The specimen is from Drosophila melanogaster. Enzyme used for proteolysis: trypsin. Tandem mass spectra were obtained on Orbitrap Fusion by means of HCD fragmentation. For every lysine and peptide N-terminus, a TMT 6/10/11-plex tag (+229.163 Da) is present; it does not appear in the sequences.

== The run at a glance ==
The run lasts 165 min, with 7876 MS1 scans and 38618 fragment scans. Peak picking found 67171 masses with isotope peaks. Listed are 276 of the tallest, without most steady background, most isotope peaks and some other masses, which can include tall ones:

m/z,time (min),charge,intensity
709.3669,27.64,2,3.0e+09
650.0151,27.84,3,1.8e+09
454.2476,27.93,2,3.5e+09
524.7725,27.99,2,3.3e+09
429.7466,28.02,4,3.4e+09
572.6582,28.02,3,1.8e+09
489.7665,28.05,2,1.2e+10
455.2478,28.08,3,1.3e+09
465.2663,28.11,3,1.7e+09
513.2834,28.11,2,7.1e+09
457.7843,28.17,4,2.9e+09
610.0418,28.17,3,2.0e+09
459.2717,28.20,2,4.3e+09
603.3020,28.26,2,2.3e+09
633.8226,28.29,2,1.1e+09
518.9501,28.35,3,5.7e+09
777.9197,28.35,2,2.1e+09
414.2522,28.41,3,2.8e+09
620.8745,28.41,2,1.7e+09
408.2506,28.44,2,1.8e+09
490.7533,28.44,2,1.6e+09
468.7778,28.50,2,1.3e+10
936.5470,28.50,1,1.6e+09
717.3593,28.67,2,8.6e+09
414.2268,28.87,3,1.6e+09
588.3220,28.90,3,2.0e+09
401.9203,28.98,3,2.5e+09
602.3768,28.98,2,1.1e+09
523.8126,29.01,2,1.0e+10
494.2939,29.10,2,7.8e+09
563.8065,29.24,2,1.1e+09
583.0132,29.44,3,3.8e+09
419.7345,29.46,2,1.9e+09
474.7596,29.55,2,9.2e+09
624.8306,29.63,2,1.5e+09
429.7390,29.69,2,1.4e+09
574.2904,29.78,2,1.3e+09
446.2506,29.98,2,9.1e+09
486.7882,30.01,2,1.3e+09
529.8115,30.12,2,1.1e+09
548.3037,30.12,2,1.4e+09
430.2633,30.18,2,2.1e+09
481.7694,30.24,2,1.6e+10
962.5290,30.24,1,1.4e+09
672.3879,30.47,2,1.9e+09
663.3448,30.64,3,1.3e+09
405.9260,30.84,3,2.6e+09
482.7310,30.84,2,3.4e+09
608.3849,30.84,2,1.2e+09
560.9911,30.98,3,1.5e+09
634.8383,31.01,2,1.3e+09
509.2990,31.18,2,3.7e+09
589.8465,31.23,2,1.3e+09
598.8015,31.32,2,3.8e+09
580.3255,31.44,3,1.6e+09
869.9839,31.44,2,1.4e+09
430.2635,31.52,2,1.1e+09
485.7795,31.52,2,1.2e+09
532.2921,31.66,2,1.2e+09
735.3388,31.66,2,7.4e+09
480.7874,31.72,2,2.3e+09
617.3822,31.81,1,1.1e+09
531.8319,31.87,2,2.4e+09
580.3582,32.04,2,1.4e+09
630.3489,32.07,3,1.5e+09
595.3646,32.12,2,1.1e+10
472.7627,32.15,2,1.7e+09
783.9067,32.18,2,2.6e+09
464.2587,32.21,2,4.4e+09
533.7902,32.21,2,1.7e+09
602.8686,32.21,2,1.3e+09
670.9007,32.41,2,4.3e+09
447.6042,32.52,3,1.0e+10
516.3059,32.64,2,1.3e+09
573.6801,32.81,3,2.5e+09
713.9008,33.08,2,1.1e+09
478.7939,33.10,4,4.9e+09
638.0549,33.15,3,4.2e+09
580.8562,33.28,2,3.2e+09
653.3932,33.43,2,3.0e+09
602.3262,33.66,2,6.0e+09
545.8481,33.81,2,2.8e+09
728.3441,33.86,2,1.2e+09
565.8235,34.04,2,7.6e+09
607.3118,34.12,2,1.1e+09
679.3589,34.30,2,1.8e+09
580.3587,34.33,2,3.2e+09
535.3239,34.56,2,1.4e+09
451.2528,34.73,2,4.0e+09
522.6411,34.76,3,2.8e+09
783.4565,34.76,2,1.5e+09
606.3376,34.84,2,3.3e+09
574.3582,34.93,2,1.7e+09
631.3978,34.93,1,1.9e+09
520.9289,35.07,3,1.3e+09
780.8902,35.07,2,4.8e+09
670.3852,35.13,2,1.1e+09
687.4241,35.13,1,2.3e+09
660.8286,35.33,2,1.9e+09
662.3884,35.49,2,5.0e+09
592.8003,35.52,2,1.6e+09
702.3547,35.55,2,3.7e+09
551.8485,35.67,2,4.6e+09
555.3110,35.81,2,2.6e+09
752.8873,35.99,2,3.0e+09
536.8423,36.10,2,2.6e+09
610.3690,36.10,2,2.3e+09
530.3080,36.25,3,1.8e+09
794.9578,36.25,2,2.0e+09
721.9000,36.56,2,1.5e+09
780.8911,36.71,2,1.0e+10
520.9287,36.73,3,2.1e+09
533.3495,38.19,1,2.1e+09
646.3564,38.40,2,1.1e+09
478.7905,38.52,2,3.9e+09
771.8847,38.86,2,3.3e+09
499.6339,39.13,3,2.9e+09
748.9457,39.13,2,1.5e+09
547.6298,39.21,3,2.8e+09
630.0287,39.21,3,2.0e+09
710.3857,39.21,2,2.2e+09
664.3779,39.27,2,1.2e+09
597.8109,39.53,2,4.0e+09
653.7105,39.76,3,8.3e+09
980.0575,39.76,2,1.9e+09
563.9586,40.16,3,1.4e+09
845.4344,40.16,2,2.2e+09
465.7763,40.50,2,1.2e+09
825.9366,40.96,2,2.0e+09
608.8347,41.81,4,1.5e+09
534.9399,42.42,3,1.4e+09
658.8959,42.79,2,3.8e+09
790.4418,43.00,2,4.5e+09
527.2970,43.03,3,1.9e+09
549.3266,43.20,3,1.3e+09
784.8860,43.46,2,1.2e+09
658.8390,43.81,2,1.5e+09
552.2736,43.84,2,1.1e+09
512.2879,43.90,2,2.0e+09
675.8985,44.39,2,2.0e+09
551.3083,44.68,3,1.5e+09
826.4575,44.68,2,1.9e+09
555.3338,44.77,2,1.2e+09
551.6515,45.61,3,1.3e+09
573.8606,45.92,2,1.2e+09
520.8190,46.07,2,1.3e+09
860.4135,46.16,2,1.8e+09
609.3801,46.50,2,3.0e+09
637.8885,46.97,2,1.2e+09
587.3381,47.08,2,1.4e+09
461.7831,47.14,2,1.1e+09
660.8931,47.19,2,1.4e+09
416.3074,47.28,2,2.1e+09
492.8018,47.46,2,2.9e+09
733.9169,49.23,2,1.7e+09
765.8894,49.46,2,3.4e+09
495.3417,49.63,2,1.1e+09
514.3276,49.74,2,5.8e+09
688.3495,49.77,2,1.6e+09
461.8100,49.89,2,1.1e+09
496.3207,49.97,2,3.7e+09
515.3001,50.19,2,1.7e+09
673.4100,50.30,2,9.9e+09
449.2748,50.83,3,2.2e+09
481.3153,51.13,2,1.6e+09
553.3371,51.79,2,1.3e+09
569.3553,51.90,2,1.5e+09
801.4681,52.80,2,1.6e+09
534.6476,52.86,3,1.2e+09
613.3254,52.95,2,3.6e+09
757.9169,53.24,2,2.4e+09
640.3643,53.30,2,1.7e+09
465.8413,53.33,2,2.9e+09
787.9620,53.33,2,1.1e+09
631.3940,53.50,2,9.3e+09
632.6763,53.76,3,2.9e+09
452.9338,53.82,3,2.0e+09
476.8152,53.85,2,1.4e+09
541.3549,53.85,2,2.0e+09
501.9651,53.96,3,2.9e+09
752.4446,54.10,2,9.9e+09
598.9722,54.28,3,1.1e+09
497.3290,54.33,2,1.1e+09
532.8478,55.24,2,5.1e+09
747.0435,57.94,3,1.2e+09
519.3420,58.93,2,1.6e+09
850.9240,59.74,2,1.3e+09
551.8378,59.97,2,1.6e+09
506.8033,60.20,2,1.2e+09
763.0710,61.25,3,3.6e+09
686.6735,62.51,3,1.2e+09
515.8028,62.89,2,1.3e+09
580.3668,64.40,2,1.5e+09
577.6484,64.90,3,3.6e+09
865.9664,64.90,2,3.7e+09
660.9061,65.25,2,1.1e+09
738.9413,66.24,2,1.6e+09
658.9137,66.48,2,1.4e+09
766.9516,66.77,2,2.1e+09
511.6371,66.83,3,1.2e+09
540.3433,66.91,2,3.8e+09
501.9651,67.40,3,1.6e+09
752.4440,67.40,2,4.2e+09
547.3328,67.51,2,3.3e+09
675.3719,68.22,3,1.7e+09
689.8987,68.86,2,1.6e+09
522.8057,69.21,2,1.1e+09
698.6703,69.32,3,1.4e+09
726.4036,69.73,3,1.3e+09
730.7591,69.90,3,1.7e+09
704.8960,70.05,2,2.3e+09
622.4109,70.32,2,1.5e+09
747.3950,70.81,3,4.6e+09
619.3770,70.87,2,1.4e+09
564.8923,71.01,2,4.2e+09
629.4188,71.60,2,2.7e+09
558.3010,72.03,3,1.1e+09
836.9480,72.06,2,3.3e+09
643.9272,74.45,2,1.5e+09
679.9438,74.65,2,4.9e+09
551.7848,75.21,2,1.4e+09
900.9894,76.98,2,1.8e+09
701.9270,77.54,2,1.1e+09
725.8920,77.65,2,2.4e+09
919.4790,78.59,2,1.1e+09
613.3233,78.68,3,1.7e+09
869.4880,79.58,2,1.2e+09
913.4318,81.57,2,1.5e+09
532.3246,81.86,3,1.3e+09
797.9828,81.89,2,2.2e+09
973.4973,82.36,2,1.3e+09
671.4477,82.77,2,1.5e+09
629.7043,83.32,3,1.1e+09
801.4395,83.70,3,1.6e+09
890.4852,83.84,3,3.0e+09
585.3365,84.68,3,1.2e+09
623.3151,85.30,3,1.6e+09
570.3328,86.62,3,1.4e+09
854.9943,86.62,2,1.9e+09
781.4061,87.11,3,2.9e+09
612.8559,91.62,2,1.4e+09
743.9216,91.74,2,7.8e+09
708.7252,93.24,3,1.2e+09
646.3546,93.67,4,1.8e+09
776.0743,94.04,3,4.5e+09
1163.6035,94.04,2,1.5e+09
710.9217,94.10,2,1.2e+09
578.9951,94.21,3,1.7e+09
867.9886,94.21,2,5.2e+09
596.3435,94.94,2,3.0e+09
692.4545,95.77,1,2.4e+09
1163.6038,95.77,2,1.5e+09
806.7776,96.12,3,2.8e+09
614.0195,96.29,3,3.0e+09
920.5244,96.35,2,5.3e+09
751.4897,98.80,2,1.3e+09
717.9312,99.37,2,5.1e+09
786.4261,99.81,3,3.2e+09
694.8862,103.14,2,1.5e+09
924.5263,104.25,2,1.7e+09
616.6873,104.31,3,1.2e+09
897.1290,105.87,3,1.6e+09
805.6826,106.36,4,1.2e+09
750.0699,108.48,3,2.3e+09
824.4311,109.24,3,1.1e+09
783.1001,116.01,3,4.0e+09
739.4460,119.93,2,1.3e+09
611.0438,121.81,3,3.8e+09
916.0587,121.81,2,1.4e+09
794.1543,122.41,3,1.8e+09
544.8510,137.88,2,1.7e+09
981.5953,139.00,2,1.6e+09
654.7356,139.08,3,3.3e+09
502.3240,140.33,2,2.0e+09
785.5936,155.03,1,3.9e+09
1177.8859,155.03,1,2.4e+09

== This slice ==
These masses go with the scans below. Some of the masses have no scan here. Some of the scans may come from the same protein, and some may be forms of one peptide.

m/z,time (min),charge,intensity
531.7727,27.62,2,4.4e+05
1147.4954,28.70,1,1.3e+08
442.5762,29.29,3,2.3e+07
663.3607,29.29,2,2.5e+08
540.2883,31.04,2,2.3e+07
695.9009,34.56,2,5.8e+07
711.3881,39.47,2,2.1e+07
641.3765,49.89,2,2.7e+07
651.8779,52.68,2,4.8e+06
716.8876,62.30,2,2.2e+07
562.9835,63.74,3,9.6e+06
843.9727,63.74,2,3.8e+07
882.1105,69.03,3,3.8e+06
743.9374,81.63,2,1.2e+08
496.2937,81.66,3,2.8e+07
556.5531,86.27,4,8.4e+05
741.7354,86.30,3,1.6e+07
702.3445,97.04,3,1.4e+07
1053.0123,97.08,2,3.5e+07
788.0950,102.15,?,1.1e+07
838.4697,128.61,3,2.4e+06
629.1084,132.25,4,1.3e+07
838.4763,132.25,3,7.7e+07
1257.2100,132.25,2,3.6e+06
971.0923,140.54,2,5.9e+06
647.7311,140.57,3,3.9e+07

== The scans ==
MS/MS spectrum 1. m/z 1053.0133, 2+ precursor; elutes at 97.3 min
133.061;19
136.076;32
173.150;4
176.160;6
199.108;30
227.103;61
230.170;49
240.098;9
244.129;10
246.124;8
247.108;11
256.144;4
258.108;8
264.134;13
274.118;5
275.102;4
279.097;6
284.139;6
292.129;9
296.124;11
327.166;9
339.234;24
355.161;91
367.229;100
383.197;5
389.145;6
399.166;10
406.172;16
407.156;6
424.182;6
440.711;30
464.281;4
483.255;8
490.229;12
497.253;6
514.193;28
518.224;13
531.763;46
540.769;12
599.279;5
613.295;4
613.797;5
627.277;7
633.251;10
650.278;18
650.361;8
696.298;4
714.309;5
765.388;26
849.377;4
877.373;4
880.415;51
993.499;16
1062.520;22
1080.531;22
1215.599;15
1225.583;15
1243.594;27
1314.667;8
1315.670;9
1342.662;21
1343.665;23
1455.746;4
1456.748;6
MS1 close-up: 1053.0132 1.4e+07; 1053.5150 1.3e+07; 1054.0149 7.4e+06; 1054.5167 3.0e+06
Plausible peptides:
  HPWDDISYVIPEQYN (99%)
Source protein: ATP-citrate synthase (Q6AWP8)
What each peak is: y1 +N (133.061); y2 +Y (296.124); y3 +Q (424.182); y5 +PE (650.278); b1 +H (367.229); b2 +P (464.281); b3 +W (650.361); b4 +D (765.388); b5 +D (880.415); b6 +I (993.499); b7 +S (1080.531); b7(2+) (540.769); b8 +Y (1243.594); b9 +V (1342.662); b10 +I (1455.746); y2-17 (279.097); y3-18 (406.172); y3-17 (407.156); y5-17 (633.251); b7-18 (1062.520); b7-18(2+) (531.763); b8-18 (1225.583); b8-18(2+) (613.295); a1 (339.234); a8 (1215.599); a9 (1314.667); internal-PE-28 (199.108); internal-PE (227.103); internal-EQ-18 (240.098); internal-PW-28 (256.144); internal-EQ (258.108); internal-QY-28 (264.134); internal-PW (284.139); internal-QY (292.129); internal-PEQ (355.161); internal-PWD (399.166); internal-PWDD (514.193); internal-PEQY (518.224); internal-PWDDI (627.277); internal-PWDDIS (714.309); imm. Y (136.076); intact tag (230.170); b8-18(2+) 13C (613.797); a9 13C (1315.670); b9 13C (1343.665); b10 13C (1456.748)

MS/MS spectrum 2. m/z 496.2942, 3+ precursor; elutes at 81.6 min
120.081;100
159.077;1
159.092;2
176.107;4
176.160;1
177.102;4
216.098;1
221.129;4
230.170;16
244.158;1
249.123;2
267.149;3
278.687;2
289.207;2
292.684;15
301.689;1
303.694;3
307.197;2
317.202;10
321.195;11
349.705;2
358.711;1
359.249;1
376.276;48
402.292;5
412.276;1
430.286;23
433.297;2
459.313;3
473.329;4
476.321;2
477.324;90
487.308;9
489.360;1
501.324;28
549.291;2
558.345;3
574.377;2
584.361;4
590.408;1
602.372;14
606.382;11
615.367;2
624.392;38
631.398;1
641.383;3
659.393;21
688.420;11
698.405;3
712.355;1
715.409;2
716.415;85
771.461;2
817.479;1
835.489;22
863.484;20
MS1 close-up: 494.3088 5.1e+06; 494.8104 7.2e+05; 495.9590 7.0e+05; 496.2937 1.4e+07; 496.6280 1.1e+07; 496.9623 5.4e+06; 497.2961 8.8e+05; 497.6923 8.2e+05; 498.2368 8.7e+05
Plausible peptides:
  SLATGGFFTK (99%)
Source protein: Uncoordinated 115a, isoform B (Unc-115a, E1JIH3)
What each peak is: y1 +K (376.276); y2 +T (477.324); y3 +F (624.392); y4 +F (771.461); b1 +S (317.202); b2 +L (430.286); b3 +A (501.324); b4 +T (602.372); b5 +G (659.393); b6 +G (716.415); b7 +F (863.484); y1-17 (359.249); y2-18 (459.313); y3-18 (606.382); y3-18(2+) (303.694); b2-18 (412.276); b4-18 (584.361); b5-18 (641.383); b6-18 (698.405); a1 (289.207); a2 (402.292); a3 (473.329); a4 (574.377); a5 (631.398); a6 (688.420); a7 (835.489); internal-TG (159.077); internal-TGG (216.098); internal-FT-28 (221.129); internal-FT (249.123); imm. F (120.081); intact tag (230.170)

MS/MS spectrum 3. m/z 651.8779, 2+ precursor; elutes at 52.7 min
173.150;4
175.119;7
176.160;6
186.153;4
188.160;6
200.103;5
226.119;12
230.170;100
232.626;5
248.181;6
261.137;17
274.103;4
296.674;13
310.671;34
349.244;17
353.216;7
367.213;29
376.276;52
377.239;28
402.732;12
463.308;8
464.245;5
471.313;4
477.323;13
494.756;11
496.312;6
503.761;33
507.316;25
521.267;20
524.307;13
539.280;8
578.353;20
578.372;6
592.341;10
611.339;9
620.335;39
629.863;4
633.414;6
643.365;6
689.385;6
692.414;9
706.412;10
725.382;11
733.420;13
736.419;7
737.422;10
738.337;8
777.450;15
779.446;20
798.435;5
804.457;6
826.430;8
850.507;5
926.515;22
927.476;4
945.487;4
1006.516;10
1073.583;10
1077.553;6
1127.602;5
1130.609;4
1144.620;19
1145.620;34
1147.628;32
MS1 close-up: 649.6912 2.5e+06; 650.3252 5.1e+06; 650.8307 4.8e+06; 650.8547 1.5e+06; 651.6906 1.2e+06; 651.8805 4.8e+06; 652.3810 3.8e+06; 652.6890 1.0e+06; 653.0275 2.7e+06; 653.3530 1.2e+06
Plausible peptides:
  FFSNTTK (99%)
Source protein: ATP-citrate synthase (Q6AWP8)
What each peak is: y1 +K (376.276); y2 +T (477.323); y3 +T (578.372); y4 +N (692.414); y5 +S (779.446); y6 +F (926.515); b1 +F (377.239); b2 +F (524.307); b3 +S (611.339); b4 +N (725.382); b5 +T (826.430); b6 +T (927.476); a1 (349.244); a2 (496.312); a5 (798.435); prec-17(2+) (643.365); intact tag (230.170)

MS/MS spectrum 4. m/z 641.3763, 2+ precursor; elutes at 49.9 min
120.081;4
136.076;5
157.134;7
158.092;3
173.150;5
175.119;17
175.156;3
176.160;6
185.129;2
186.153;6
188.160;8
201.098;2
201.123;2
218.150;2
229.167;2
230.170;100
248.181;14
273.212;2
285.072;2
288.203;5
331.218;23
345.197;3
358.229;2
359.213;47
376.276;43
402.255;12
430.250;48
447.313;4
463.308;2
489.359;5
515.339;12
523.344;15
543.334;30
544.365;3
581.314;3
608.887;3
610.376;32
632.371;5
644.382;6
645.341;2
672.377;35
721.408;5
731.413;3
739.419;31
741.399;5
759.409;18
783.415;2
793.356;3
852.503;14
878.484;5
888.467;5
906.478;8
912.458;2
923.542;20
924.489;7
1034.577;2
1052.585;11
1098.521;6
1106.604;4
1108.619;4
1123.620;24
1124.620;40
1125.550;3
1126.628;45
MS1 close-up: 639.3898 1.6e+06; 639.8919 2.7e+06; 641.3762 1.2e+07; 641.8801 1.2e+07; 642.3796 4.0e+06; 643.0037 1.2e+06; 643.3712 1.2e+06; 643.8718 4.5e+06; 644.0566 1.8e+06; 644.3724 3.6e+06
Plausible peptides:
  EAIESFK (99%)
Source protein: LD24714p (Prp40, Q9VQK5)
What each peak is: y1 +K (376.276); y2 +F (523.344); y3 +S (610.376); y4 +E (739.419); y5 +I (852.503); y6 +A (923.542); b1 +E (359.213); b2 +A (430.250); b3 +I (543.334); b4 +E (672.377); b5 +S (759.409); b6 +F (906.478); y4-18 (721.408); b5-18 (741.399); b6-18 (888.467); a1 (331.218); a2 (402.255); a3 (515.339); a4 (644.382); a5 (731.413); a6 (878.484); prec-18(2+) (632.371); internal-AI-28 (157.134); internal-AI (185.129); imm. F (120.081); intact tag (230.170)

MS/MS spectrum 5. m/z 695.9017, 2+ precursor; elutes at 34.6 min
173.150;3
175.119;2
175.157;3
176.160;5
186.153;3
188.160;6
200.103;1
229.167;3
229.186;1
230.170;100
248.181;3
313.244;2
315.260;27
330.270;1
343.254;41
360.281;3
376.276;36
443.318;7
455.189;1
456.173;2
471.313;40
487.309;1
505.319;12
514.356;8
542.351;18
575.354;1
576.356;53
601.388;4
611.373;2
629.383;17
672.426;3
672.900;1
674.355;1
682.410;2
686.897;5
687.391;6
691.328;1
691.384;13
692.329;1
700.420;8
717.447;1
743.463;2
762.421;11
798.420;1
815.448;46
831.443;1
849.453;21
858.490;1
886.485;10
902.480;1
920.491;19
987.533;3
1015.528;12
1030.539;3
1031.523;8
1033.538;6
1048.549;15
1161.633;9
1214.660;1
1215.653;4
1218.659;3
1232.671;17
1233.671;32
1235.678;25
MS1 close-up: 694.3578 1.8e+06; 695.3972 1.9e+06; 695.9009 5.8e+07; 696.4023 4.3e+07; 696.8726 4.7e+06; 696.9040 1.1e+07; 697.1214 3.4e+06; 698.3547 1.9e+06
Plausible peptides:
  LQASADAEK (99%)
Source protein: IP09819p (Dmel\CG15602, Q4QQ70)
What each peak is: y1 +K (376.276); y2 +E (505.319); y3 +A (576.356); y4 +D (691.384); y5 +A (762.421); y6 +S (849.453); y7 +A (920.491); y8 +Q (1048.549); b1 +L (343.254); b2 +Q (471.313); b3 +A (542.351); b4 +S (629.383); b5 +A (700.420); b6 +D (815.448); b7 +A (886.485); b8 +E (1015.528); y2-18 (487.309); y4-17 (674.355); y6-18 (831.443); y7-18 (902.480); y8-18 (1030.539); y8-17 (1031.523); b4-18 (611.373); b5-18 (682.410); b6-17 (798.420); a1 (315.260); a2 (443.318); a3 (514.356); a4 (601.388); a5 (672.426); a7 (858.490); a8 (987.533); prec-18(2+) (686.897); prec-17(2+) (687.391); internal-QA (200.103); intact tag (230.170)

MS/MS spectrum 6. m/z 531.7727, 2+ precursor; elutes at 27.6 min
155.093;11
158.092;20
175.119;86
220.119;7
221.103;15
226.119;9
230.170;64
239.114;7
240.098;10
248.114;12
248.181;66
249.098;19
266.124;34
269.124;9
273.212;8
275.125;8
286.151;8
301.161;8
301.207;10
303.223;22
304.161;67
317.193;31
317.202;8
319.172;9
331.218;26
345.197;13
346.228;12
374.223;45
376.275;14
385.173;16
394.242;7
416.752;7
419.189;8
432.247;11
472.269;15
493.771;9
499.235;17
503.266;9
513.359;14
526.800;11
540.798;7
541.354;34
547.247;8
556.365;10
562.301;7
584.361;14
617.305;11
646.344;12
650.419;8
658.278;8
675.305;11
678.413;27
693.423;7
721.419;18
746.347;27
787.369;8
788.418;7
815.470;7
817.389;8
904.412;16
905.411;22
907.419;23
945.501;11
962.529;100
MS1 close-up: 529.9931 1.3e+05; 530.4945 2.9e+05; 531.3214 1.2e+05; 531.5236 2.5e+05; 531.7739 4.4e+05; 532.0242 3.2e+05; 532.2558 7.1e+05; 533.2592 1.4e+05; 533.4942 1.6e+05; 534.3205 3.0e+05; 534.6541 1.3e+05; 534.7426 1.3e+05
Plausible peptides:
  SEGNEAAR (98%)
Source protein: ADP-ribosylation factor GTPase activating protein 3, isoform H (ArfGAP3, A8JNX0)
What each peak is: y1 +R (175.119); y3 +AA (317.193); b1 +S (317.202); b3 +EG (503.266); b4 +N (617.305); b5 +E (746.347); b6 +A (817.389); y1-17 (158.092); intact tag (230.170)

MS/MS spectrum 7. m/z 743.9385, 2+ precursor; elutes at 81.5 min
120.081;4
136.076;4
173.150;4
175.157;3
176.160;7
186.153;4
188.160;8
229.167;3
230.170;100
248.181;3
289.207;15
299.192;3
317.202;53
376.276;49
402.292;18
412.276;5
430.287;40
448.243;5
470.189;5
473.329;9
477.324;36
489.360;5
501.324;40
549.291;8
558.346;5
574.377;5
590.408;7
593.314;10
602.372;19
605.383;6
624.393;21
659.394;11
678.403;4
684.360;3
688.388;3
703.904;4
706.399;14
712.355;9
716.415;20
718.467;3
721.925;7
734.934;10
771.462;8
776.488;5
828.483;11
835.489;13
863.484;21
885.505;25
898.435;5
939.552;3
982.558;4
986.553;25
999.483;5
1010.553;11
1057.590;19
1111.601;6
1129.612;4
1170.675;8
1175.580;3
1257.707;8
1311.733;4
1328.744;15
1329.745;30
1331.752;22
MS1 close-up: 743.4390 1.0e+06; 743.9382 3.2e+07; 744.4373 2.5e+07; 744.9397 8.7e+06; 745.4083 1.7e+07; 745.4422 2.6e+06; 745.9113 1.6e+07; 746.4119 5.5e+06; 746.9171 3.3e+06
The same neutral mass as scan 2, in a different charge state and at about the same time. Shared peaks include that scan's b4, b5, b6, b7, y1, y2, y3 and y4.
Plausible peptides:
  SLATGGFFTK (99%)
Source protein: Uncoordinated 115a, isoform B (Unc-115a, E1JIH3)
What each peak is: y1 +K (376.276); y2 +T (477.324); y3 +F (624.393); y4 +F (771.462); y5 +G (828.483); y6 +G (885.505); y7 +T (986.553); y8 +A (1057.590); y9 +L (1170.675); b1 +S (317.202); b2 +L (430.287); b3 +A (501.324); b4 +T (602.372); b5 +G (659.394); b6 +G (716.415); b7 +F (863.484); b8 +F (1010.553); b9 +T (1111.601); b2-18 (412.276); a1 (289.207); a2 (402.292); a3 (473.329); a4 (574.377); a7 (835.489); a8 (982.558); prec-18(2+) (734.934); imm. F (120.081); intact tag (230.170)

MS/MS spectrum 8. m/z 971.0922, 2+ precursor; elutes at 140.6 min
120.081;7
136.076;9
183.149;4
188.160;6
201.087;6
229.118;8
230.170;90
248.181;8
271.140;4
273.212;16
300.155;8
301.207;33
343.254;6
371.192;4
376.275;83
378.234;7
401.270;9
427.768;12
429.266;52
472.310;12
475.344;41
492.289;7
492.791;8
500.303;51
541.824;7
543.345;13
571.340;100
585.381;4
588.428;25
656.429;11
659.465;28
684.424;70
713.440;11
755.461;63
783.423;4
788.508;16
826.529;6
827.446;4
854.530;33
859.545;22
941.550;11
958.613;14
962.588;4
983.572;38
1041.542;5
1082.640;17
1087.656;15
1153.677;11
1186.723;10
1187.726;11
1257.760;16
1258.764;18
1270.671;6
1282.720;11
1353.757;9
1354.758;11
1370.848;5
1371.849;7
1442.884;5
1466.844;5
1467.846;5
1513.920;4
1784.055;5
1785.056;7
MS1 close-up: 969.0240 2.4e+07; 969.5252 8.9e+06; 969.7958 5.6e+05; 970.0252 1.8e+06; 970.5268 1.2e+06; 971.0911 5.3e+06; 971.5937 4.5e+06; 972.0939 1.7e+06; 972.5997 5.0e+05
Plausible peptides:
  AQAAIAVEVAEALVK (99%)
Source protein: ATP synthase F(1) complex subunit delta, mitochondrial (ATPsyndelta, Q9W2X6)
What each peak is: y1 +K (376.275); y2 +V (475.344); y3 +L (588.428); y4 +A (659.465); y5 +E (788.508); y6 +A (859.545); y7 +V (958.613); y8 +E (1087.656); y9 +V (1186.723); y10 +A (1257.760); y11 +I (1370.848); b1 +A (301.207); b2 +Q (429.266); b3 +A (500.303); b4 +A (571.340); b5 +I (684.424); b6 +A (755.461); b7 +V (854.530); b8 +E (983.572); b9 +V (1082.640); b10 +A (1153.677); b11 +E (1282.720); b12 +A (1353.757); b13 +L (1466.844); a1 (273.212); a2 (401.270); a3 (472.310); a4 (543.345); a5 (656.429); a7 (826.529); prec-17(2+) (962.588); internal-AE (201.087); internal-VE (229.118); internal-QAA (271.140); internal-AVE (300.155); internal-VAEA (371.192); intact tag (230.170); y9 13C (1187.726); y10 13C (1258.764); b12 13C (1354.758); y11 13C (1371.849); b13 13C (1467.846)

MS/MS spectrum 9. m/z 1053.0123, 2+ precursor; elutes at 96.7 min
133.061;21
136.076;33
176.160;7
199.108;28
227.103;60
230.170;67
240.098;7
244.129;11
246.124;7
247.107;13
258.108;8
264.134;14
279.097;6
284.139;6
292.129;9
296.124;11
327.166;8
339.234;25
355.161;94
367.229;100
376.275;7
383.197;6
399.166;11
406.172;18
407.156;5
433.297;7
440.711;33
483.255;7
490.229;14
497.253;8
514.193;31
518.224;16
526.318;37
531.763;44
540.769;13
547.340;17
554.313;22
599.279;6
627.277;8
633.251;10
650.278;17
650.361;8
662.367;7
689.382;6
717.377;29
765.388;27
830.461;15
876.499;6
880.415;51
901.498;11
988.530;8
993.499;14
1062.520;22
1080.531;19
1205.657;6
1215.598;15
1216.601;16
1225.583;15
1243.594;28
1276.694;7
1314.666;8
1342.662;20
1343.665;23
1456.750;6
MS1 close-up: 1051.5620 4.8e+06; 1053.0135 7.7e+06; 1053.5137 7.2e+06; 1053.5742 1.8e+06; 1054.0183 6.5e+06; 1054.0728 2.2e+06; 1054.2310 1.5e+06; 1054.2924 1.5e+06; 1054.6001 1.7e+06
Same precursor as scan 1. The peaks in common include that scan's b6, b7, b7(2+), b8, b9, y1, y2 and y5.
Plausible peptides:
  HPWDDISYVIPEQYN (99%)
Source protein: ATP-citrate synthase (Q6AWP8)
What each peak is: y1 +N (133.061); y2 +Y (296.124); y5 +PEQ (650.278); b1 +H (367.229); b3 +PW (650.361); b4 +D (765.388); b5 +D (880.415); b6 +I (993.499); b7 +S (1080.531); b7(2+) (540.769); b8 +Y (1243.594); b9 +V (1342.662); y2-17 (279.097); y3-18 (406.172); y3-17 (407.156); y5-17 (633.251); b7-18 (1062.520); b7-18(2+) (531.763); b8-18 (1225.583); a1 (339.234); a8 (1215.598); a9 (1314.666); internal-PEQ (355.161); internal-PWD (399.166); internal-PWDD (514.193); internal-PEQY (518.224); internal-PWDDI (627.277); imm. Y (136.076); intact tag (230.170); a8 13C (1216.601); b9 13C (1343.665)

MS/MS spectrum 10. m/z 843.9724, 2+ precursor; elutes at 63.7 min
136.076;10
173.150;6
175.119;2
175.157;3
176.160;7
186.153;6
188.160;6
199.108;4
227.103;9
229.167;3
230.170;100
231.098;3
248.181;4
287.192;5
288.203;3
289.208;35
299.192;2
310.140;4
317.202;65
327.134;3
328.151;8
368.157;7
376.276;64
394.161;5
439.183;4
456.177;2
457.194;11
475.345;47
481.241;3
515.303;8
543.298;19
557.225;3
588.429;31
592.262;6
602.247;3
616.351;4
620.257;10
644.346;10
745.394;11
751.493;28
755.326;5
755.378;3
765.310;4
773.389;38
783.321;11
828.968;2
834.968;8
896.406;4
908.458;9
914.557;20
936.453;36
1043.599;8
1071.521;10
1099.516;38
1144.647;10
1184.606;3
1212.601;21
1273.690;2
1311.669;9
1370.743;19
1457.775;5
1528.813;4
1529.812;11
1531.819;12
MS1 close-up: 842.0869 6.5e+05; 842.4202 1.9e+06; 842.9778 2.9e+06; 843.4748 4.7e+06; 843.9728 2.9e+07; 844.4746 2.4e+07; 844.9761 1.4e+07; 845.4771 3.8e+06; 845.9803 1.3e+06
Plausible peptides:
  SPETEYYIVK (99%)
Source protein: IP22107p (CG10513, A9UN79)
What each peak is: y1 +K (376.276); y2 +V (475.345); y3 +I (588.429); y4 +Y (751.493); y5 +Y (914.557); y6 +E (1043.599); y7 +T (1144.647); y8 +E (1273.690); y9 +P (1370.743); b1 +S (317.202); b3 +PE (543.298); b4 +T (644.346); b5 +E (773.389); b6 +Y (936.453); b7 +Y (1099.516); b8 +I (1212.601); b9 +V (1311.669); b5-18 (755.378); a1 (289.208); a3 (515.303); a4 (616.351); a5 (745.394); a6 (908.458); a7 (1071.521); a8 (1184.606); prec-18(2+) (834.968); internal-PE-28 (199.108); internal-PE (227.103); internal-ET (231.098); internal-PET-18 (310.140); internal-YY (327.134); internal-PET (328.151); internal-TEY (394.161); internal-EYY (456.177); internal-PETE (457.194); internal-TEYY (557.225); internal-PETEY (620.257); internal-PETEYY (783.321); imm. Y (136.076); intact tag (230.170)

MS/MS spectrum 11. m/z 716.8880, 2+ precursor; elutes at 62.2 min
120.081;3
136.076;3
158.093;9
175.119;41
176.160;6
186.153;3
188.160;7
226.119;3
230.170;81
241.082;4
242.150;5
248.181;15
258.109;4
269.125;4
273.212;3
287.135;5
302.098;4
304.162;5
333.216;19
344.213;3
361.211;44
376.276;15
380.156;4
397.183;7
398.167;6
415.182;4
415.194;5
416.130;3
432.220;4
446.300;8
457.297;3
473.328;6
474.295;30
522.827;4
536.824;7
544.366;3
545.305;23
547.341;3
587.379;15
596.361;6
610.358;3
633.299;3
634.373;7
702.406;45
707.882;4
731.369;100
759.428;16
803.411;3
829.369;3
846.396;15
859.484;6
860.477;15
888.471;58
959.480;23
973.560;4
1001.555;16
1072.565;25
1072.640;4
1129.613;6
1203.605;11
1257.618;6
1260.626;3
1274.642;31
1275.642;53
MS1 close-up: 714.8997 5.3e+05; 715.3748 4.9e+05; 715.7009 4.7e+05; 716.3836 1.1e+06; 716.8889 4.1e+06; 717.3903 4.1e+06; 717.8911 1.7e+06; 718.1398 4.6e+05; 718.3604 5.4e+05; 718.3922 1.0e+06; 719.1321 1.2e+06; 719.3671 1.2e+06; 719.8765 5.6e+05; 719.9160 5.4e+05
Plausible peptides:
  MILDGEIQER (99%)
Source protein: Alpha-aminoadipic semialdehyde synthase, mitochondrial (BEST:CK02318, Q6NP53)
What each peak is: y1 +R (175.119); y2 +E (304.162); y3 +Q (432.220); y4 +I (545.305); y6 +GE (731.369); y7 +D (846.396); y8 +L (959.480); y9 +I (1072.565); b1 +M (361.211); b2 +I (474.295); b3 +L (587.379); b4 +D (702.406); b5 +G (759.428); b6 +E (888.471); b7 +I (1001.555); b8 +Q (1129.613); y1-17 (158.093); y2-17 (287.135); y3-17 (415.194); y7-17 (829.369); a1 (333.216); a2 (446.300); a6 (860.477); a7 (973.560); prec-18(2+) (707.882); internal-IQ (242.150); internal-QE (258.109); internal-DGE (302.098); internal-LDGE (415.182); intact tag (230.170)

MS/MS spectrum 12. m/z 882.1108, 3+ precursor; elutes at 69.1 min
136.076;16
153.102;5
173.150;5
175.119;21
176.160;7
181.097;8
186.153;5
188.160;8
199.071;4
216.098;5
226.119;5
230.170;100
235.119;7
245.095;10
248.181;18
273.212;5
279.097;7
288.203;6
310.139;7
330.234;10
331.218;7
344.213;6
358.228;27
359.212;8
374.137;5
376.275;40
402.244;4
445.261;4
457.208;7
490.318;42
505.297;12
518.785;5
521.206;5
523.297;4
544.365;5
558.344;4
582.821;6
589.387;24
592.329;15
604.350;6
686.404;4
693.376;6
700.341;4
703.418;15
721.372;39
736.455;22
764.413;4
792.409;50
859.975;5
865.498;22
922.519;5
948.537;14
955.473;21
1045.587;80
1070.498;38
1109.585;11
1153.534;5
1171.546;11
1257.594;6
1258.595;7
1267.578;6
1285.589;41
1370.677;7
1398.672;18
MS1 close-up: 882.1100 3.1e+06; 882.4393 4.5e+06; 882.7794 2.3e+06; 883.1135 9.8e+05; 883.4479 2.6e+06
Plausible peptides:
  QFSEAYDTNLHPM(+15.99)EFVNK (99%)
Source protein: ATP-citrate synthase (Q6AWP8)
What each peak is: y1 +K (376.275); y2 +N (490.318); y3 +V (589.387); y4 +F (736.455); y5 +E (865.498); y7 +PM(+15.99) (1109.585); b1 +Q (358.228); b2 +F (505.297); b3 +S (592.329); b4 +E (721.372); b5 +A (792.409); b6 +Y (955.473); b7 +D (1070.498); b8 +T (1171.546); b9 +N (1285.589); b10 +L (1398.672); y6-64 (948.537); y7-64 (1045.587); b8-18 (1153.534); b9-18 (1267.578); a1 (330.234); a4 (693.376); a5 (764.413); a9 (1257.594); a10 (1370.677); internal-TN (216.098); internal-HP (235.119); internal-PM(+15.99) (245.095); internal-YD (279.097); internal-PM(+15.99)E (374.137); internal-PM(+15.99)EF (521.206); imm. Y (136.076); intact tag (230.170); a9 13C (1258.595)

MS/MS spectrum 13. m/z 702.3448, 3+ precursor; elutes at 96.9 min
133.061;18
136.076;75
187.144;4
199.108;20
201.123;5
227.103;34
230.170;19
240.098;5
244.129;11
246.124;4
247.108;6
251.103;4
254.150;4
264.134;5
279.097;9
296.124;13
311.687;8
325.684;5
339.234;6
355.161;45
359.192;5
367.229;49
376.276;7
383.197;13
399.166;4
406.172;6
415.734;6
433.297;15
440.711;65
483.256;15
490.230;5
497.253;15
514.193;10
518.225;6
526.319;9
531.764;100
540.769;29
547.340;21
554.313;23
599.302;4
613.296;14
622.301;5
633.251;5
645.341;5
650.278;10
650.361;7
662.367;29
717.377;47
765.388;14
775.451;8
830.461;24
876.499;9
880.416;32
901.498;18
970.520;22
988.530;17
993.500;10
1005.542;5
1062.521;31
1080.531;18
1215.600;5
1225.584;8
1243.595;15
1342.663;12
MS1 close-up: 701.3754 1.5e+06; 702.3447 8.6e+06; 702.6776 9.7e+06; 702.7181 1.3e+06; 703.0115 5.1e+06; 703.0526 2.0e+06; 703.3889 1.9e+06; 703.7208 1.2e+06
Same neutral mass as scan 1, at another charge and at about the same time. Recurring here: scan 1's b6, b7, b7(2+), b8, b9, y1, y2 and y5.
Plausible peptides:
  HPWDDISYVIPEQYN (99%)
Source protein: ATP-citrate synthase (Q6AWP8)
What each peak is: y1 +N (133.061); y2 +Y (296.124); y5 +PEQ (650.278); b1 +H (367.229); b3 +PW (650.361); b3(2+) (325.684); b4 +D (765.388); b4(2+) (383.197); b5 +D (880.416); b5(2+) (440.711); b6 +I (993.500); b6(2+) (497.253); b7 +S (1080.531); b7(2+) (540.769); b8 +Y (1243.595); b8(2+) (622.301); b9 +V (1342.663); y2-17 (279.097); y3-18 (406.172); y5-17 (633.251); b7-18 (1062.521); b7-18(2+) (531.764); b8-18 (1225.584); b8-18(2+) (613.296); a1 (339.234); a8 (1215.600); internal-PE-28 (199.108); internal-IS (201.123); internal-PE (227.103); internal-SY (251.103); internal-PEQ (355.161); internal-PWD (399.166); internal-PWDD (514.193); internal-PEQY (518.225); imm. Y (136.076); intact tag (230.170)

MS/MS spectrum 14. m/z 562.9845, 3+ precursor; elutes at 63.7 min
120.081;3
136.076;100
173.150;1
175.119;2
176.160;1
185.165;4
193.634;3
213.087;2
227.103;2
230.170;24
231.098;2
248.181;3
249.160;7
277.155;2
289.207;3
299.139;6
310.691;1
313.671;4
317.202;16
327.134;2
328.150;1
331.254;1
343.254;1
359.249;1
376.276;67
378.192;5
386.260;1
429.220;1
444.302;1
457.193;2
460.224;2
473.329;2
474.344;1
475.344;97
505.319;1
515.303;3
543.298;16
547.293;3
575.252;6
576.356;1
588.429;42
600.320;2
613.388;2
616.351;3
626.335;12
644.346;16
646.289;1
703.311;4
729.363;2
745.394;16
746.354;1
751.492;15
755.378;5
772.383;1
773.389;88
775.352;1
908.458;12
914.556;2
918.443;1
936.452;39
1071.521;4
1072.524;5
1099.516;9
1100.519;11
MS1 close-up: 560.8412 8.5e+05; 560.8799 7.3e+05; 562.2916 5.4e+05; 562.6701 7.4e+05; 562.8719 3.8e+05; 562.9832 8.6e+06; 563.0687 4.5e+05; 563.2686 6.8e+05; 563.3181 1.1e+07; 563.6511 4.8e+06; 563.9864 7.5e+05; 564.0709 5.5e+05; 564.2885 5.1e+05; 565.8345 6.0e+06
Same neutral mass as scan 10, in a different charge state and at about the same time. Shared peaks include that scan's b5, b6, b7, y1, y2, y3, y4 and y5.
Plausible peptides:
  SPETEYYIVK (99%)
Source protein: IP22107p (CG10513, A9UN79)
What each peak is: y1 +K (376.276); y2 +V (475.344); y3 +I (588.429); y4 +Y (751.492); y5 +Y (914.556); b1 +S (317.202); b3 +PE (543.298); b4 +T (644.346); b5 +E (773.389); b6 +Y (936.452); b7 +Y (1099.516); y1-17 (359.249); b4-18 (626.335); b5-18 (755.378); b6-18 (918.443); a1 (289.207); a2 (386.260); a3 (515.303); a4 (616.351); a5 (745.394); a6 (908.458); a7 (1071.521); internal-ET-18 (213.087); internal-PE (227.103); internal-ET (231.098); internal-YI-28 (249.160); internal-YI (277.155); internal-YY-28 (299.139); internal-YY (327.134); internal-PET (328.150); internal-PETE (457.193); imm. Y (136.076); intact tag (230.170); b7 13C (1100.519)

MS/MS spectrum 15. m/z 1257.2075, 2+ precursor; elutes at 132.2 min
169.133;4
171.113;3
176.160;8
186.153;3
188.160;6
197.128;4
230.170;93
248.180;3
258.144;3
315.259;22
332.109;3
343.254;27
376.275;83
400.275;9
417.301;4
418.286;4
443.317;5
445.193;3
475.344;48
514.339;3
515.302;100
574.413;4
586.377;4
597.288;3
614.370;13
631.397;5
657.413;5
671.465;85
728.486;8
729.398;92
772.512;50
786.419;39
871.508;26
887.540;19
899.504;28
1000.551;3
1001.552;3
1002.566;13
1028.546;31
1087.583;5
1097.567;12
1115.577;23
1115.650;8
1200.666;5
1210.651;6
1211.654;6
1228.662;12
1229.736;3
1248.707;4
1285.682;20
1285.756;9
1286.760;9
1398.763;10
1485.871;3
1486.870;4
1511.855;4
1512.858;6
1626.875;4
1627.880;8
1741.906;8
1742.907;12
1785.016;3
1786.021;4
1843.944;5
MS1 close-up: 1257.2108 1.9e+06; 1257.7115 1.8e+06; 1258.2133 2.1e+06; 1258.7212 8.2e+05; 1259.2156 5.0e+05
Plausible peptides:
  IGDVDGIESLGLLDDTPVVK (99%)
Source protein: Alpha-aminoadipic semialdehyde synthase, mitochondrial (BEST:CK02318, Q6NP53)
What each peak is: y1 +K (376.275); y2 +V (475.344); y3 +V (574.413); y4 +P (671.465); y5 +T (772.512); y6 +D (887.540); y7 +D (1002.566); y8 +L (1115.650); y10 +GL (1285.756); y12 +SL (1485.871); y15 +GIE (1785.016); b1 +I (343.254); b2 +G (400.275); b3 +D (515.302); b4 +V (614.370); b5 +D (729.398); b6 +G (786.419); b7 +I (899.504); b8 +E (1028.546); b9 +S (1115.577); b10 +L (1228.662); b11 +G (1285.682); b12 +L (1398.763); b13 +L (1511.855); b14 +D (1626.875); b15 +D (1741.906); b9-18 (1097.567); b10-18 (1210.651); a1 (315.259); a4 (586.377); a7 (871.508); a8 (1000.551); a9 (1087.583); a10 (1200.666); internal-PV-28 (169.133); internal-GI (171.113); internal-PV (197.128); internal-SLG (258.144); internal-DDT (332.109); internal-LDDT (445.193); intact tag (230.170); a8 13C (1001.552); b10-18 13C (1211.654); y10 13C (1286.760); y12 13C (1486.870); b13 13C (1512.858); b15 13C (1742.907); y15 13C (1786.021)

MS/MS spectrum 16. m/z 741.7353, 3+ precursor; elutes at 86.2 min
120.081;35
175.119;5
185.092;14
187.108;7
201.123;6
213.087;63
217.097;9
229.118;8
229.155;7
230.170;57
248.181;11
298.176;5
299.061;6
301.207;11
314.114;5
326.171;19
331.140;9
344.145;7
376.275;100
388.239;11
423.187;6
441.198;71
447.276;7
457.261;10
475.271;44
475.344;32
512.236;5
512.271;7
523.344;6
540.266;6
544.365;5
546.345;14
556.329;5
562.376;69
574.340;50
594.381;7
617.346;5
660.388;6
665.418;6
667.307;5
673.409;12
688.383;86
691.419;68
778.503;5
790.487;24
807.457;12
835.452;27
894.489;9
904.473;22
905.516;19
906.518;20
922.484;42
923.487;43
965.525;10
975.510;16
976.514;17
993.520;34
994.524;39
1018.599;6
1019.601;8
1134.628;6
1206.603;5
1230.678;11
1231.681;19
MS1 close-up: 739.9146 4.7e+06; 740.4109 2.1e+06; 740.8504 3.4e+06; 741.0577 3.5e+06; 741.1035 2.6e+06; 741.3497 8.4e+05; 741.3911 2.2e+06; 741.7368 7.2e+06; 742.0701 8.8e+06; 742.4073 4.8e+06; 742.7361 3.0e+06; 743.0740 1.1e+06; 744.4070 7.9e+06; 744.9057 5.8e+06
Plausible peptides:
  ASSVNFSAPDLDVESVK (99%)
Source protein: ADP-ribosylation factor GTPase activating protein 3, isoform H (ArfGAP3, A8JNX0)
What each peak is: y1 +K (376.275); y2 +V (475.344); y3 +S (562.376); y4 +E (691.419); y5 +V (790.487); y6 +D (905.516); y7 +L (1018.599); y9 +PD (1230.678); b1 +A (301.207); b2 +S (388.239); b3 +S (475.271); b4 +V (574.340); b5 +N (688.383); b6 +F (835.452); b7 +S (922.484); b8 +A (993.520); y3-18 (544.365); y4-18 (673.409); b3-18 (457.261); b4-18 (556.329); b7-18 (904.473); b8-18 (975.510); a3 (447.276); a4 (546.345); a5 (660.388); a6 (807.457); a7 (894.489); a8 (965.525); internal-PD-28 (185.092); internal-SV (187.108); internal-DL-28 (201.123); internal-PD (213.087); internal-DL (229.118); internal-PDL (326.171); internal-DLD (344.145); internal-PDLD (441.198); internal-PDLDV (540.266); imm. F (120.081); intact tag (230.170); y6 13C (906.518); b7 13C (923.487); b8-18 13C (976.514); b8 13C (994.524); y7 13C (1019.601)

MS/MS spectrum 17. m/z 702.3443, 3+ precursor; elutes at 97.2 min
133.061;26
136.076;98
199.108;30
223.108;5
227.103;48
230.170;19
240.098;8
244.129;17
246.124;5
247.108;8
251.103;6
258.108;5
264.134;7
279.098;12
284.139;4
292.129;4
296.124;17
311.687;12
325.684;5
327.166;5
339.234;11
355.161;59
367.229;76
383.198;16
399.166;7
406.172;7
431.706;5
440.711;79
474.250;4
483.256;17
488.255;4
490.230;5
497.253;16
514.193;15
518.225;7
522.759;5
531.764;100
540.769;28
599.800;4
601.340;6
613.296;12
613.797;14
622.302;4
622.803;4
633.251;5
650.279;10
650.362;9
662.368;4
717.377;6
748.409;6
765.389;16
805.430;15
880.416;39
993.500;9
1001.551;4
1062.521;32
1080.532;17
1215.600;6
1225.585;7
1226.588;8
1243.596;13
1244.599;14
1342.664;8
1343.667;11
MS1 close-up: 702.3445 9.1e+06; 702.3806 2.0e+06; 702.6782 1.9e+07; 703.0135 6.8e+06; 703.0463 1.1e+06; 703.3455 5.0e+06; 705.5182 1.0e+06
Same neutral mass as scan 1, at another charge and at about the same time. Shared peaks include scan 1's b6, b7, b7(2+), b8, b9, y1, y2 and y5.
Plausible peptides:
  HPWDDISYVIPEQYN (99%)
Source protein: ATP-citrate synthase (Q6AWP8)
What each peak is: y1 +N (133.061); y2 +Y (296.124); y5 +PEQ (650.279); b1 +H (367.229); b3 +PW (650.362); b3(2+) (325.684); b4 +D (765.389); b4(2+) (383.198); b5 +D (880.416); b5(2+) (440.711); b6 +I (993.500); b6(2+) (497.253); b7 +S (1080.532); b7(2+) (540.769); b8 +Y (1243.596); b8(2+) (622.302); b9 +V (1342.664); y2-17 (279.098); y3-18 (406.172); y5-17 (633.251); b5-18(2+) (431.706); b7-18 (1062.521); b7-18(2+) (531.764); b8-18 (1225.585); b8-18(2+) (613.296); a1 (339.234); a8 (1215.600); internal-PE-28 (199.108); internal-SY-28 (223.108); internal-PE (227.103); internal-EQ-18 (240.098); internal-SY (251.103); internal-EQ (258.108); internal-QY-28 (264.134); internal-PW (284.139); internal-QY (292.129); internal-PEQ (355.161); internal-PWD (399.166); internal-PWDD (514.193); internal-PEQY (518.225); imm. Y (136.076); intact tag (230.170); b8-18(2+) 13C (613.797); b8(2+) 13C (622.803); b8-18 13C (1226.588); b8 13C (1244.599); b9 13C (1343.667)

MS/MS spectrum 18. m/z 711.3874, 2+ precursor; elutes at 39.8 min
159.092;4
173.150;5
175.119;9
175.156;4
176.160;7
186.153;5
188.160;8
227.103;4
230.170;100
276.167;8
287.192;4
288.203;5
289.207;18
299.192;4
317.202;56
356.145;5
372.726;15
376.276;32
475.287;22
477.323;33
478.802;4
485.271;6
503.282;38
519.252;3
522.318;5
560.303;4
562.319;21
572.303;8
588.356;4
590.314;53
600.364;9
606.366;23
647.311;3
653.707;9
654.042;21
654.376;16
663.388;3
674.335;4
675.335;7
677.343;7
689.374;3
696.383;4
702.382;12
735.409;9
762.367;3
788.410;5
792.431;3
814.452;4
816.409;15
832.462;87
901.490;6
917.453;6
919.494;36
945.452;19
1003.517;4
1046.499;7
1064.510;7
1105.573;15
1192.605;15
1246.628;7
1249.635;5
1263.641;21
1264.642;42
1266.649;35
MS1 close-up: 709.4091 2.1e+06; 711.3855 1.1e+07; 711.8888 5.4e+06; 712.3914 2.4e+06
Plausible peptides:
  SWSPEETK (99%)
Source protein: IP21117p (CG15210-RA, B7FNM7)
What each peak is: y1 +K (376.276); y2 +T (477.323); y3 +E (606.366); y4 +E (735.409); y5 +P (832.462); y6 +S (919.494); y7 +W (1105.573); b1 +S (317.202); b2 +W (503.282); b3 +S (590.314); b5 +PE (816.409); b6 +E (945.452); b7 +T (1046.499); y3-18 (588.356); y5-18 (814.452); y6-18 (901.490); b2-18 (485.271); b3-18 (572.303); a1 (289.207); a2 (475.287); a3 (562.319); a5 (788.410); a6 (917.453); prec-18(2+) (702.382); internal-PE (227.103); internal-PEE (356.145); imm. W (159.092); intact tag (230.170)

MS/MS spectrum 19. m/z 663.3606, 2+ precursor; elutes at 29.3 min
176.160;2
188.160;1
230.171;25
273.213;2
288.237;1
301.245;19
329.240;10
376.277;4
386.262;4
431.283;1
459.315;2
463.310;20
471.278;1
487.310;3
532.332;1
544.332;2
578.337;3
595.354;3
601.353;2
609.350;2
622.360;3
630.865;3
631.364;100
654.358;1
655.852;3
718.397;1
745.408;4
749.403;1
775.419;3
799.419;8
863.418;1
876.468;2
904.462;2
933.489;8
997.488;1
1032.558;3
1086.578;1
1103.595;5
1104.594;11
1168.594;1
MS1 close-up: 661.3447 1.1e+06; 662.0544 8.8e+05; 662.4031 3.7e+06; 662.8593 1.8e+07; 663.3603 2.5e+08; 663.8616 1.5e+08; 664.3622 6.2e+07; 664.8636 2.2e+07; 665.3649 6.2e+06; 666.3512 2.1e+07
Plausible peptides:
  VGTGGM(+15.99)DSK (99%)
Source protein: Delta-1-pyrroline-5-carboxylate synthase (P5CS, Q9VNW6)
What each peak is: y1 +K (376.277); y2 +S (463.310); y3 +D (578.337); y8 (997.488); b1 +V (329.240); b2 +G (386.262); b3 +T (487.310); b4 +G (544.332); b5 +G (601.353); b7 +M(+15.99)D (863.418); y5-64 (718.397); y6-64 (775.419); y7-64 (876.468); y8-64 (933.489); b7-64 (799.419); a1 (301.245); a3 (459.315); prec-64(2+) (631.364); prec-18(2+) (654.358); intact tag (230.171)

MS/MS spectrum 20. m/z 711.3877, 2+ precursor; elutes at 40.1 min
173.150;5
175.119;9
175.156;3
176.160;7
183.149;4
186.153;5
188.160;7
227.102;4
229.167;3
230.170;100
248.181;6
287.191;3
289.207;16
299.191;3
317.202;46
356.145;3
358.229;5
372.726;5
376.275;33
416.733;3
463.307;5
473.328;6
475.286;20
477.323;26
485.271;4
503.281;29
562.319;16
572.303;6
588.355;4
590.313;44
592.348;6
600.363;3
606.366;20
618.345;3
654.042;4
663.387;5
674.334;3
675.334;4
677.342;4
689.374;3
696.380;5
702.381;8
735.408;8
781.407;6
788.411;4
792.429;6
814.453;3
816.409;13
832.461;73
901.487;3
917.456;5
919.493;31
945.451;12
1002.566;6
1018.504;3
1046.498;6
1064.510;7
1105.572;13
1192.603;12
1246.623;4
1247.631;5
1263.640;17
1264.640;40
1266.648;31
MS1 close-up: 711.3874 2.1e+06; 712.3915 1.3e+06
Same precursor as scan 18 and at about the same time. The peaks in common include scan 18's b7, y1, y2, y3, y4, y5, y6 and y7.
Plausible peptides:
  SWSPEETK (99%)
Source protein: IP21117p (CG15210-RA, B7FNM7)
What each peak is: y1 +K (376.275); y2 +T (477.323); y3 +E (606.366); y4 +E (735.408); y5 +P (832.461); y5(2+) (416.733); y6 +S (919.493); y7 +W (1105.572); b1 +S (317.202); b2 +W (503.281); b3 +S (590.313); b5 +PE (816.409); b6 +E (945.451); b7 +T (1046.498); y3-18 (588.355); y5-18 (814.453); y6-18 (901.487); b2-18 (485.271); b3-18 (572.303); a1 (289.207); a2 (475.286); a3 (562.319); a5 (788.411); a6 (917.456); a7 (1018.504); prec-18(2+) (702.381); internal-PE (227.102); internal-PEE (356.145); intact tag (230.170)

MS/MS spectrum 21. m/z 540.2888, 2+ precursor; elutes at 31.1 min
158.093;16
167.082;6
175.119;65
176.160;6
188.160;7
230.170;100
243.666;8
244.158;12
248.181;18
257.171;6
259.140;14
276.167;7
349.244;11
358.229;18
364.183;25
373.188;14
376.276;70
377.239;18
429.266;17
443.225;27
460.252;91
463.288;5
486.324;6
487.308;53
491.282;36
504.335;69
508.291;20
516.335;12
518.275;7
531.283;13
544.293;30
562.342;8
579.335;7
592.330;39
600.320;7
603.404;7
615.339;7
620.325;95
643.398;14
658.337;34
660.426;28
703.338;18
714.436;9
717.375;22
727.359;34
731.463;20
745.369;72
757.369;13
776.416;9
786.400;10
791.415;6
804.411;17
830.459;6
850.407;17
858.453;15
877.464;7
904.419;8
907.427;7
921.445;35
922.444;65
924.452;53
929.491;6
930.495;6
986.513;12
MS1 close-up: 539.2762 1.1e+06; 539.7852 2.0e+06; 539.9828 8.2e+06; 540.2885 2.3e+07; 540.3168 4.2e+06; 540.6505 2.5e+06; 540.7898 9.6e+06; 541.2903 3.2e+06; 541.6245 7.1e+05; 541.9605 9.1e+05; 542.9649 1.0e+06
Plausible peptides:
  FNEPSTR (99%)
Source protein: EG:86E4.5 protein (Ocrl, O46094)
What each peak is: y1 +R (175.119); y2 +T (276.167); y4 +PS (460.252); y6 +NE (703.338); b1 +F (377.239); b2 +N (491.282); b3 +E (620.325); b4 +P (717.375); b5 +S (804.411); y1-17 (158.093); y2-17 (259.140); y4-17 (443.225); b5-18 (786.400); a1 (349.244); a2 (463.288); a3 (592.330); a5 (776.416); prec-18(2+) (531.283); intact tag (230.170)

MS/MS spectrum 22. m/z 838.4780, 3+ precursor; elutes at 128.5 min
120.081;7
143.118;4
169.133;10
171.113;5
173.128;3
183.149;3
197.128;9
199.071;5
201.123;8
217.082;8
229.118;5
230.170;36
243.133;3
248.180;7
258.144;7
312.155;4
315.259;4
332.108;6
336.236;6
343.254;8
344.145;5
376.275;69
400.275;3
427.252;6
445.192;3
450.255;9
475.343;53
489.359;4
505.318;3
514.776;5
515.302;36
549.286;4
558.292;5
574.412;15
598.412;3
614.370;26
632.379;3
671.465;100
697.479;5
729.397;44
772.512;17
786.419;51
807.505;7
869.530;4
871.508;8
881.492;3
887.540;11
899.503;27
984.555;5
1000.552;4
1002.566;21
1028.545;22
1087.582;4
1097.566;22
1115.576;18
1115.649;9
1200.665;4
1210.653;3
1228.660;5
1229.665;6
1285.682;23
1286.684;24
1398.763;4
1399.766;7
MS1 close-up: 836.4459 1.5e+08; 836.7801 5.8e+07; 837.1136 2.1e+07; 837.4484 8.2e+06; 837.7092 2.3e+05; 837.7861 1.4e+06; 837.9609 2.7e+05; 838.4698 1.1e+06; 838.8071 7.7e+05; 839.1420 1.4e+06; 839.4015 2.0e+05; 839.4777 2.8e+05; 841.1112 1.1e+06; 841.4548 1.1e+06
Same neutral mass as scan 15, at another charge, but 4 min earlier. Shared peaks include scan 15's y1, y2, y3, y4, y5, y6, y7 and y8.
Plausible peptides:
  IGDVDGIESLGLLDDTPVVK (99%)
Source protein: Alpha-aminoadipic semialdehyde synthase, mitochondrial (BEST:CK02318, Q6NP53)
What each peak is: y1 +K (376.275); y2 +V (475.343); y3 +V (574.412); y4 +P (671.465); y4(2+) (336.236); y5 +T (772.512); y6 +D (887.540); y7 +D (1002.566); y8 +L (1115.649); b1 +I (343.254); b2 +G (400.275); b3 +D (515.302); b4 +V (614.370); b5 +D (729.397); b6 +G (786.419); b7 +I (899.503); b8 +E (1028.545); b9 +S (1115.576); b10 +L (1228.660); b11 +G (1285.682); b12 +L (1398.763); y6-18 (869.530); y7-18 (984.555); b7-18 (881.492); b9-18 (1097.566); b10-18 (1210.653); a1 (315.259); a7 (871.508); a8 (1000.552); a9 (1087.582); a10 (1200.665); internal-GI-28 (143.118); internal-PV-28 (169.133); internal-GI (171.113); internal-SL-28 (173.128); internal-PV (197.128); internal-ES-18 (199.071); internal-SL (201.123); internal-ES (217.082); internal-LD (229.118); internal-IE (243.133); internal-SLG (258.144); internal-DDT (332.108); internal-LDD (344.145); internal-LDDT (445.192); intact tag (230.170); b10 13C (1229.665); b11 13C (1286.684)

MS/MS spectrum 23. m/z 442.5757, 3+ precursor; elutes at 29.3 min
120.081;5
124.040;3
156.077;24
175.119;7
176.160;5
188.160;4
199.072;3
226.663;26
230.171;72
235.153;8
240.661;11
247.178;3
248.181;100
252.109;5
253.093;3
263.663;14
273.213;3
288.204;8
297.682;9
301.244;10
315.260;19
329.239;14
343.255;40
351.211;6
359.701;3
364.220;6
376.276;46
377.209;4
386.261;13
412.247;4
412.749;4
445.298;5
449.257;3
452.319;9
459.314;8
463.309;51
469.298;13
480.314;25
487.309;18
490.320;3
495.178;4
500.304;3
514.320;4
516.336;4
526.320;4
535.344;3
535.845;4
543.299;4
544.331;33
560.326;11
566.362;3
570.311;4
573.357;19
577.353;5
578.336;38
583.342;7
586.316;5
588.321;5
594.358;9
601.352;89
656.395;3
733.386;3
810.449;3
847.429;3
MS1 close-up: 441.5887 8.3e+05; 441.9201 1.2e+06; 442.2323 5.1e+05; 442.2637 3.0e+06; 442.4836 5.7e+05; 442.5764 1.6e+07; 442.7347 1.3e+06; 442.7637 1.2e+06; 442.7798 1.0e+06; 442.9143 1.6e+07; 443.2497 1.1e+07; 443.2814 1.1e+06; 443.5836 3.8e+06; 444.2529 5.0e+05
Same neutral mass as scan 19, at another charge and at about the same time. The peaks in common include that scan's b1, b2, b3, b4, b5, y1, y2 and y3.
Plausible peptides:
  VGTGGM(+15.99)DSK (99%)
Source protein: Delta-1-pyrroline-5-carboxylate synthase (P5CS, Q9VNW6)
What each peak is: y1 +K (376.276); y2 +S (463.309); y3 +D (578.336); b1 +V (329.239); b2 +G (386.261); b3 +T (487.309); b4 +G (544.331); b5 +G (601.352); y2-18 (445.298); y3-18 (560.326); b3-18 (469.298); b4-18 (526.320); b5-18 (583.342); a1 (301.244); a3 (459.314); a4 (516.336); a5 (573.357); intact tag (230.171)

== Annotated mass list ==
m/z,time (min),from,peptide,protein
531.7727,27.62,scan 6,SEGNEAAR,ArfGAP3
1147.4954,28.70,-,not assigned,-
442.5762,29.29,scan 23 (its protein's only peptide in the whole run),VGTGGM(+15.99)DSK,P5CS (rests on one peptide)
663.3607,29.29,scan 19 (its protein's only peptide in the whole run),VGTGGM(+15.99)DSK,P5CS (rests on one peptide)
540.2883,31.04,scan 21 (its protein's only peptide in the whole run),FNEPSTR,Ocrl (rests on one peptide)
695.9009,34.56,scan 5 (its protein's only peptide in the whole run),LQASADAEK,IP09819p (Q4QQ70) (rests on one peptide)
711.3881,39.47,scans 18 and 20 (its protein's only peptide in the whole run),SWSPEETK,IP21117p (B7FNM7) (rests on one peptide)
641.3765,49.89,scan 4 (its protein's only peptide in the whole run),EAIESFK,Prp40 (rests on one peptide)
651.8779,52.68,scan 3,FFSNTTK,ATP-citrate synthase (Q6AWP8)
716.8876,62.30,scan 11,MILDGEIQER,"Alpha-aminoadipic semialdehyde synthase, mitochondrial (Q6NP53)"
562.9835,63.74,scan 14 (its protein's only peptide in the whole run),SPETEYYIVK,IP22107p (A9UN79) (rests on one peptide)
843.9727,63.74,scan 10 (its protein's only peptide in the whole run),SPETEYYIVK,IP22107p (A9UN79) (rests on one peptide)
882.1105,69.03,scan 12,QFSEAYDTNLHPM(+15.99)EFVNK,ATP-citrate synthase (Q6AWP8)
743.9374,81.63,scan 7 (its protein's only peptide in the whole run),SLATGGFFTK,Unc-115a (rests on one peptide)
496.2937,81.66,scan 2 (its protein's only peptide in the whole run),SLATGGFFTK,Unc-115a (rests on one peptide)
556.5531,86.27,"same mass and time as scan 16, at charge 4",ASSVNFSAPDLDVESVK,ArfGAP3
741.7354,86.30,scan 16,ASSVNFSAPDLDVESVK,ArfGAP3
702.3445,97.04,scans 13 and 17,HPWDDISYVIPEQYN,ATP-citrate synthase (Q6AWP8)
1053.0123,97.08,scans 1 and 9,HPWDDISYVIPEQYN,ATP-citrate synthase (Q6AWP8)
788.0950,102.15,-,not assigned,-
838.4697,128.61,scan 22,IGDVDGIESLGLLDDTPVVK,"Alpha-aminoadipic semialdehyde synthase, mitochondrial (Q6NP53)"
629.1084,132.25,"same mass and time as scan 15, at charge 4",IGDVDGIESLGLLDDTPVVK,"Alpha-aminoadipic semialdehyde synthase, mitochondrial (Q6NP53)"
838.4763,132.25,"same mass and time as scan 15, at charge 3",IGDVDGIESLGLLDDTPVVK,"Alpha-aminoadipic semialdehyde synthase, mitochondrial (Q6NP53)"
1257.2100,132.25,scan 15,IGDVDGIESLGLLDDTPVVK,"Alpha-aminoadipic semialdehyde synthase, mitochondrial (Q6NP53)"
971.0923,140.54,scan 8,AQAAIAVEVAEALVK,ATPsyndelta
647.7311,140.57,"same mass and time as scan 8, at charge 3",AQAAIAVEVAEALVK,ATPsyndelta

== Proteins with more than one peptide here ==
- Scans 1, 3, 9, 12, 13 and 17: 3 peptides of ATP-citrate synthase (Q6AWP8). These scans cover residues 504-510, 957-974 and 1098-1112 of its 1112 residues.
- Scans 6 and 16: 2 peptides of ADP-ribosylation factor GTPase activating protein 3, isoform H (ArfGAP3, A8JNX0). These scans cover residues 144-151 and 506-522 of its 553 residues.
- Scans 11, 15 and 22: 2 peptides of Alpha-aminoadipic semialdehyde synthase, mitochondrial (BEST:CK02318, Q6NP53). These scans cover residues 829-848 and 922-931 of its 964 residues.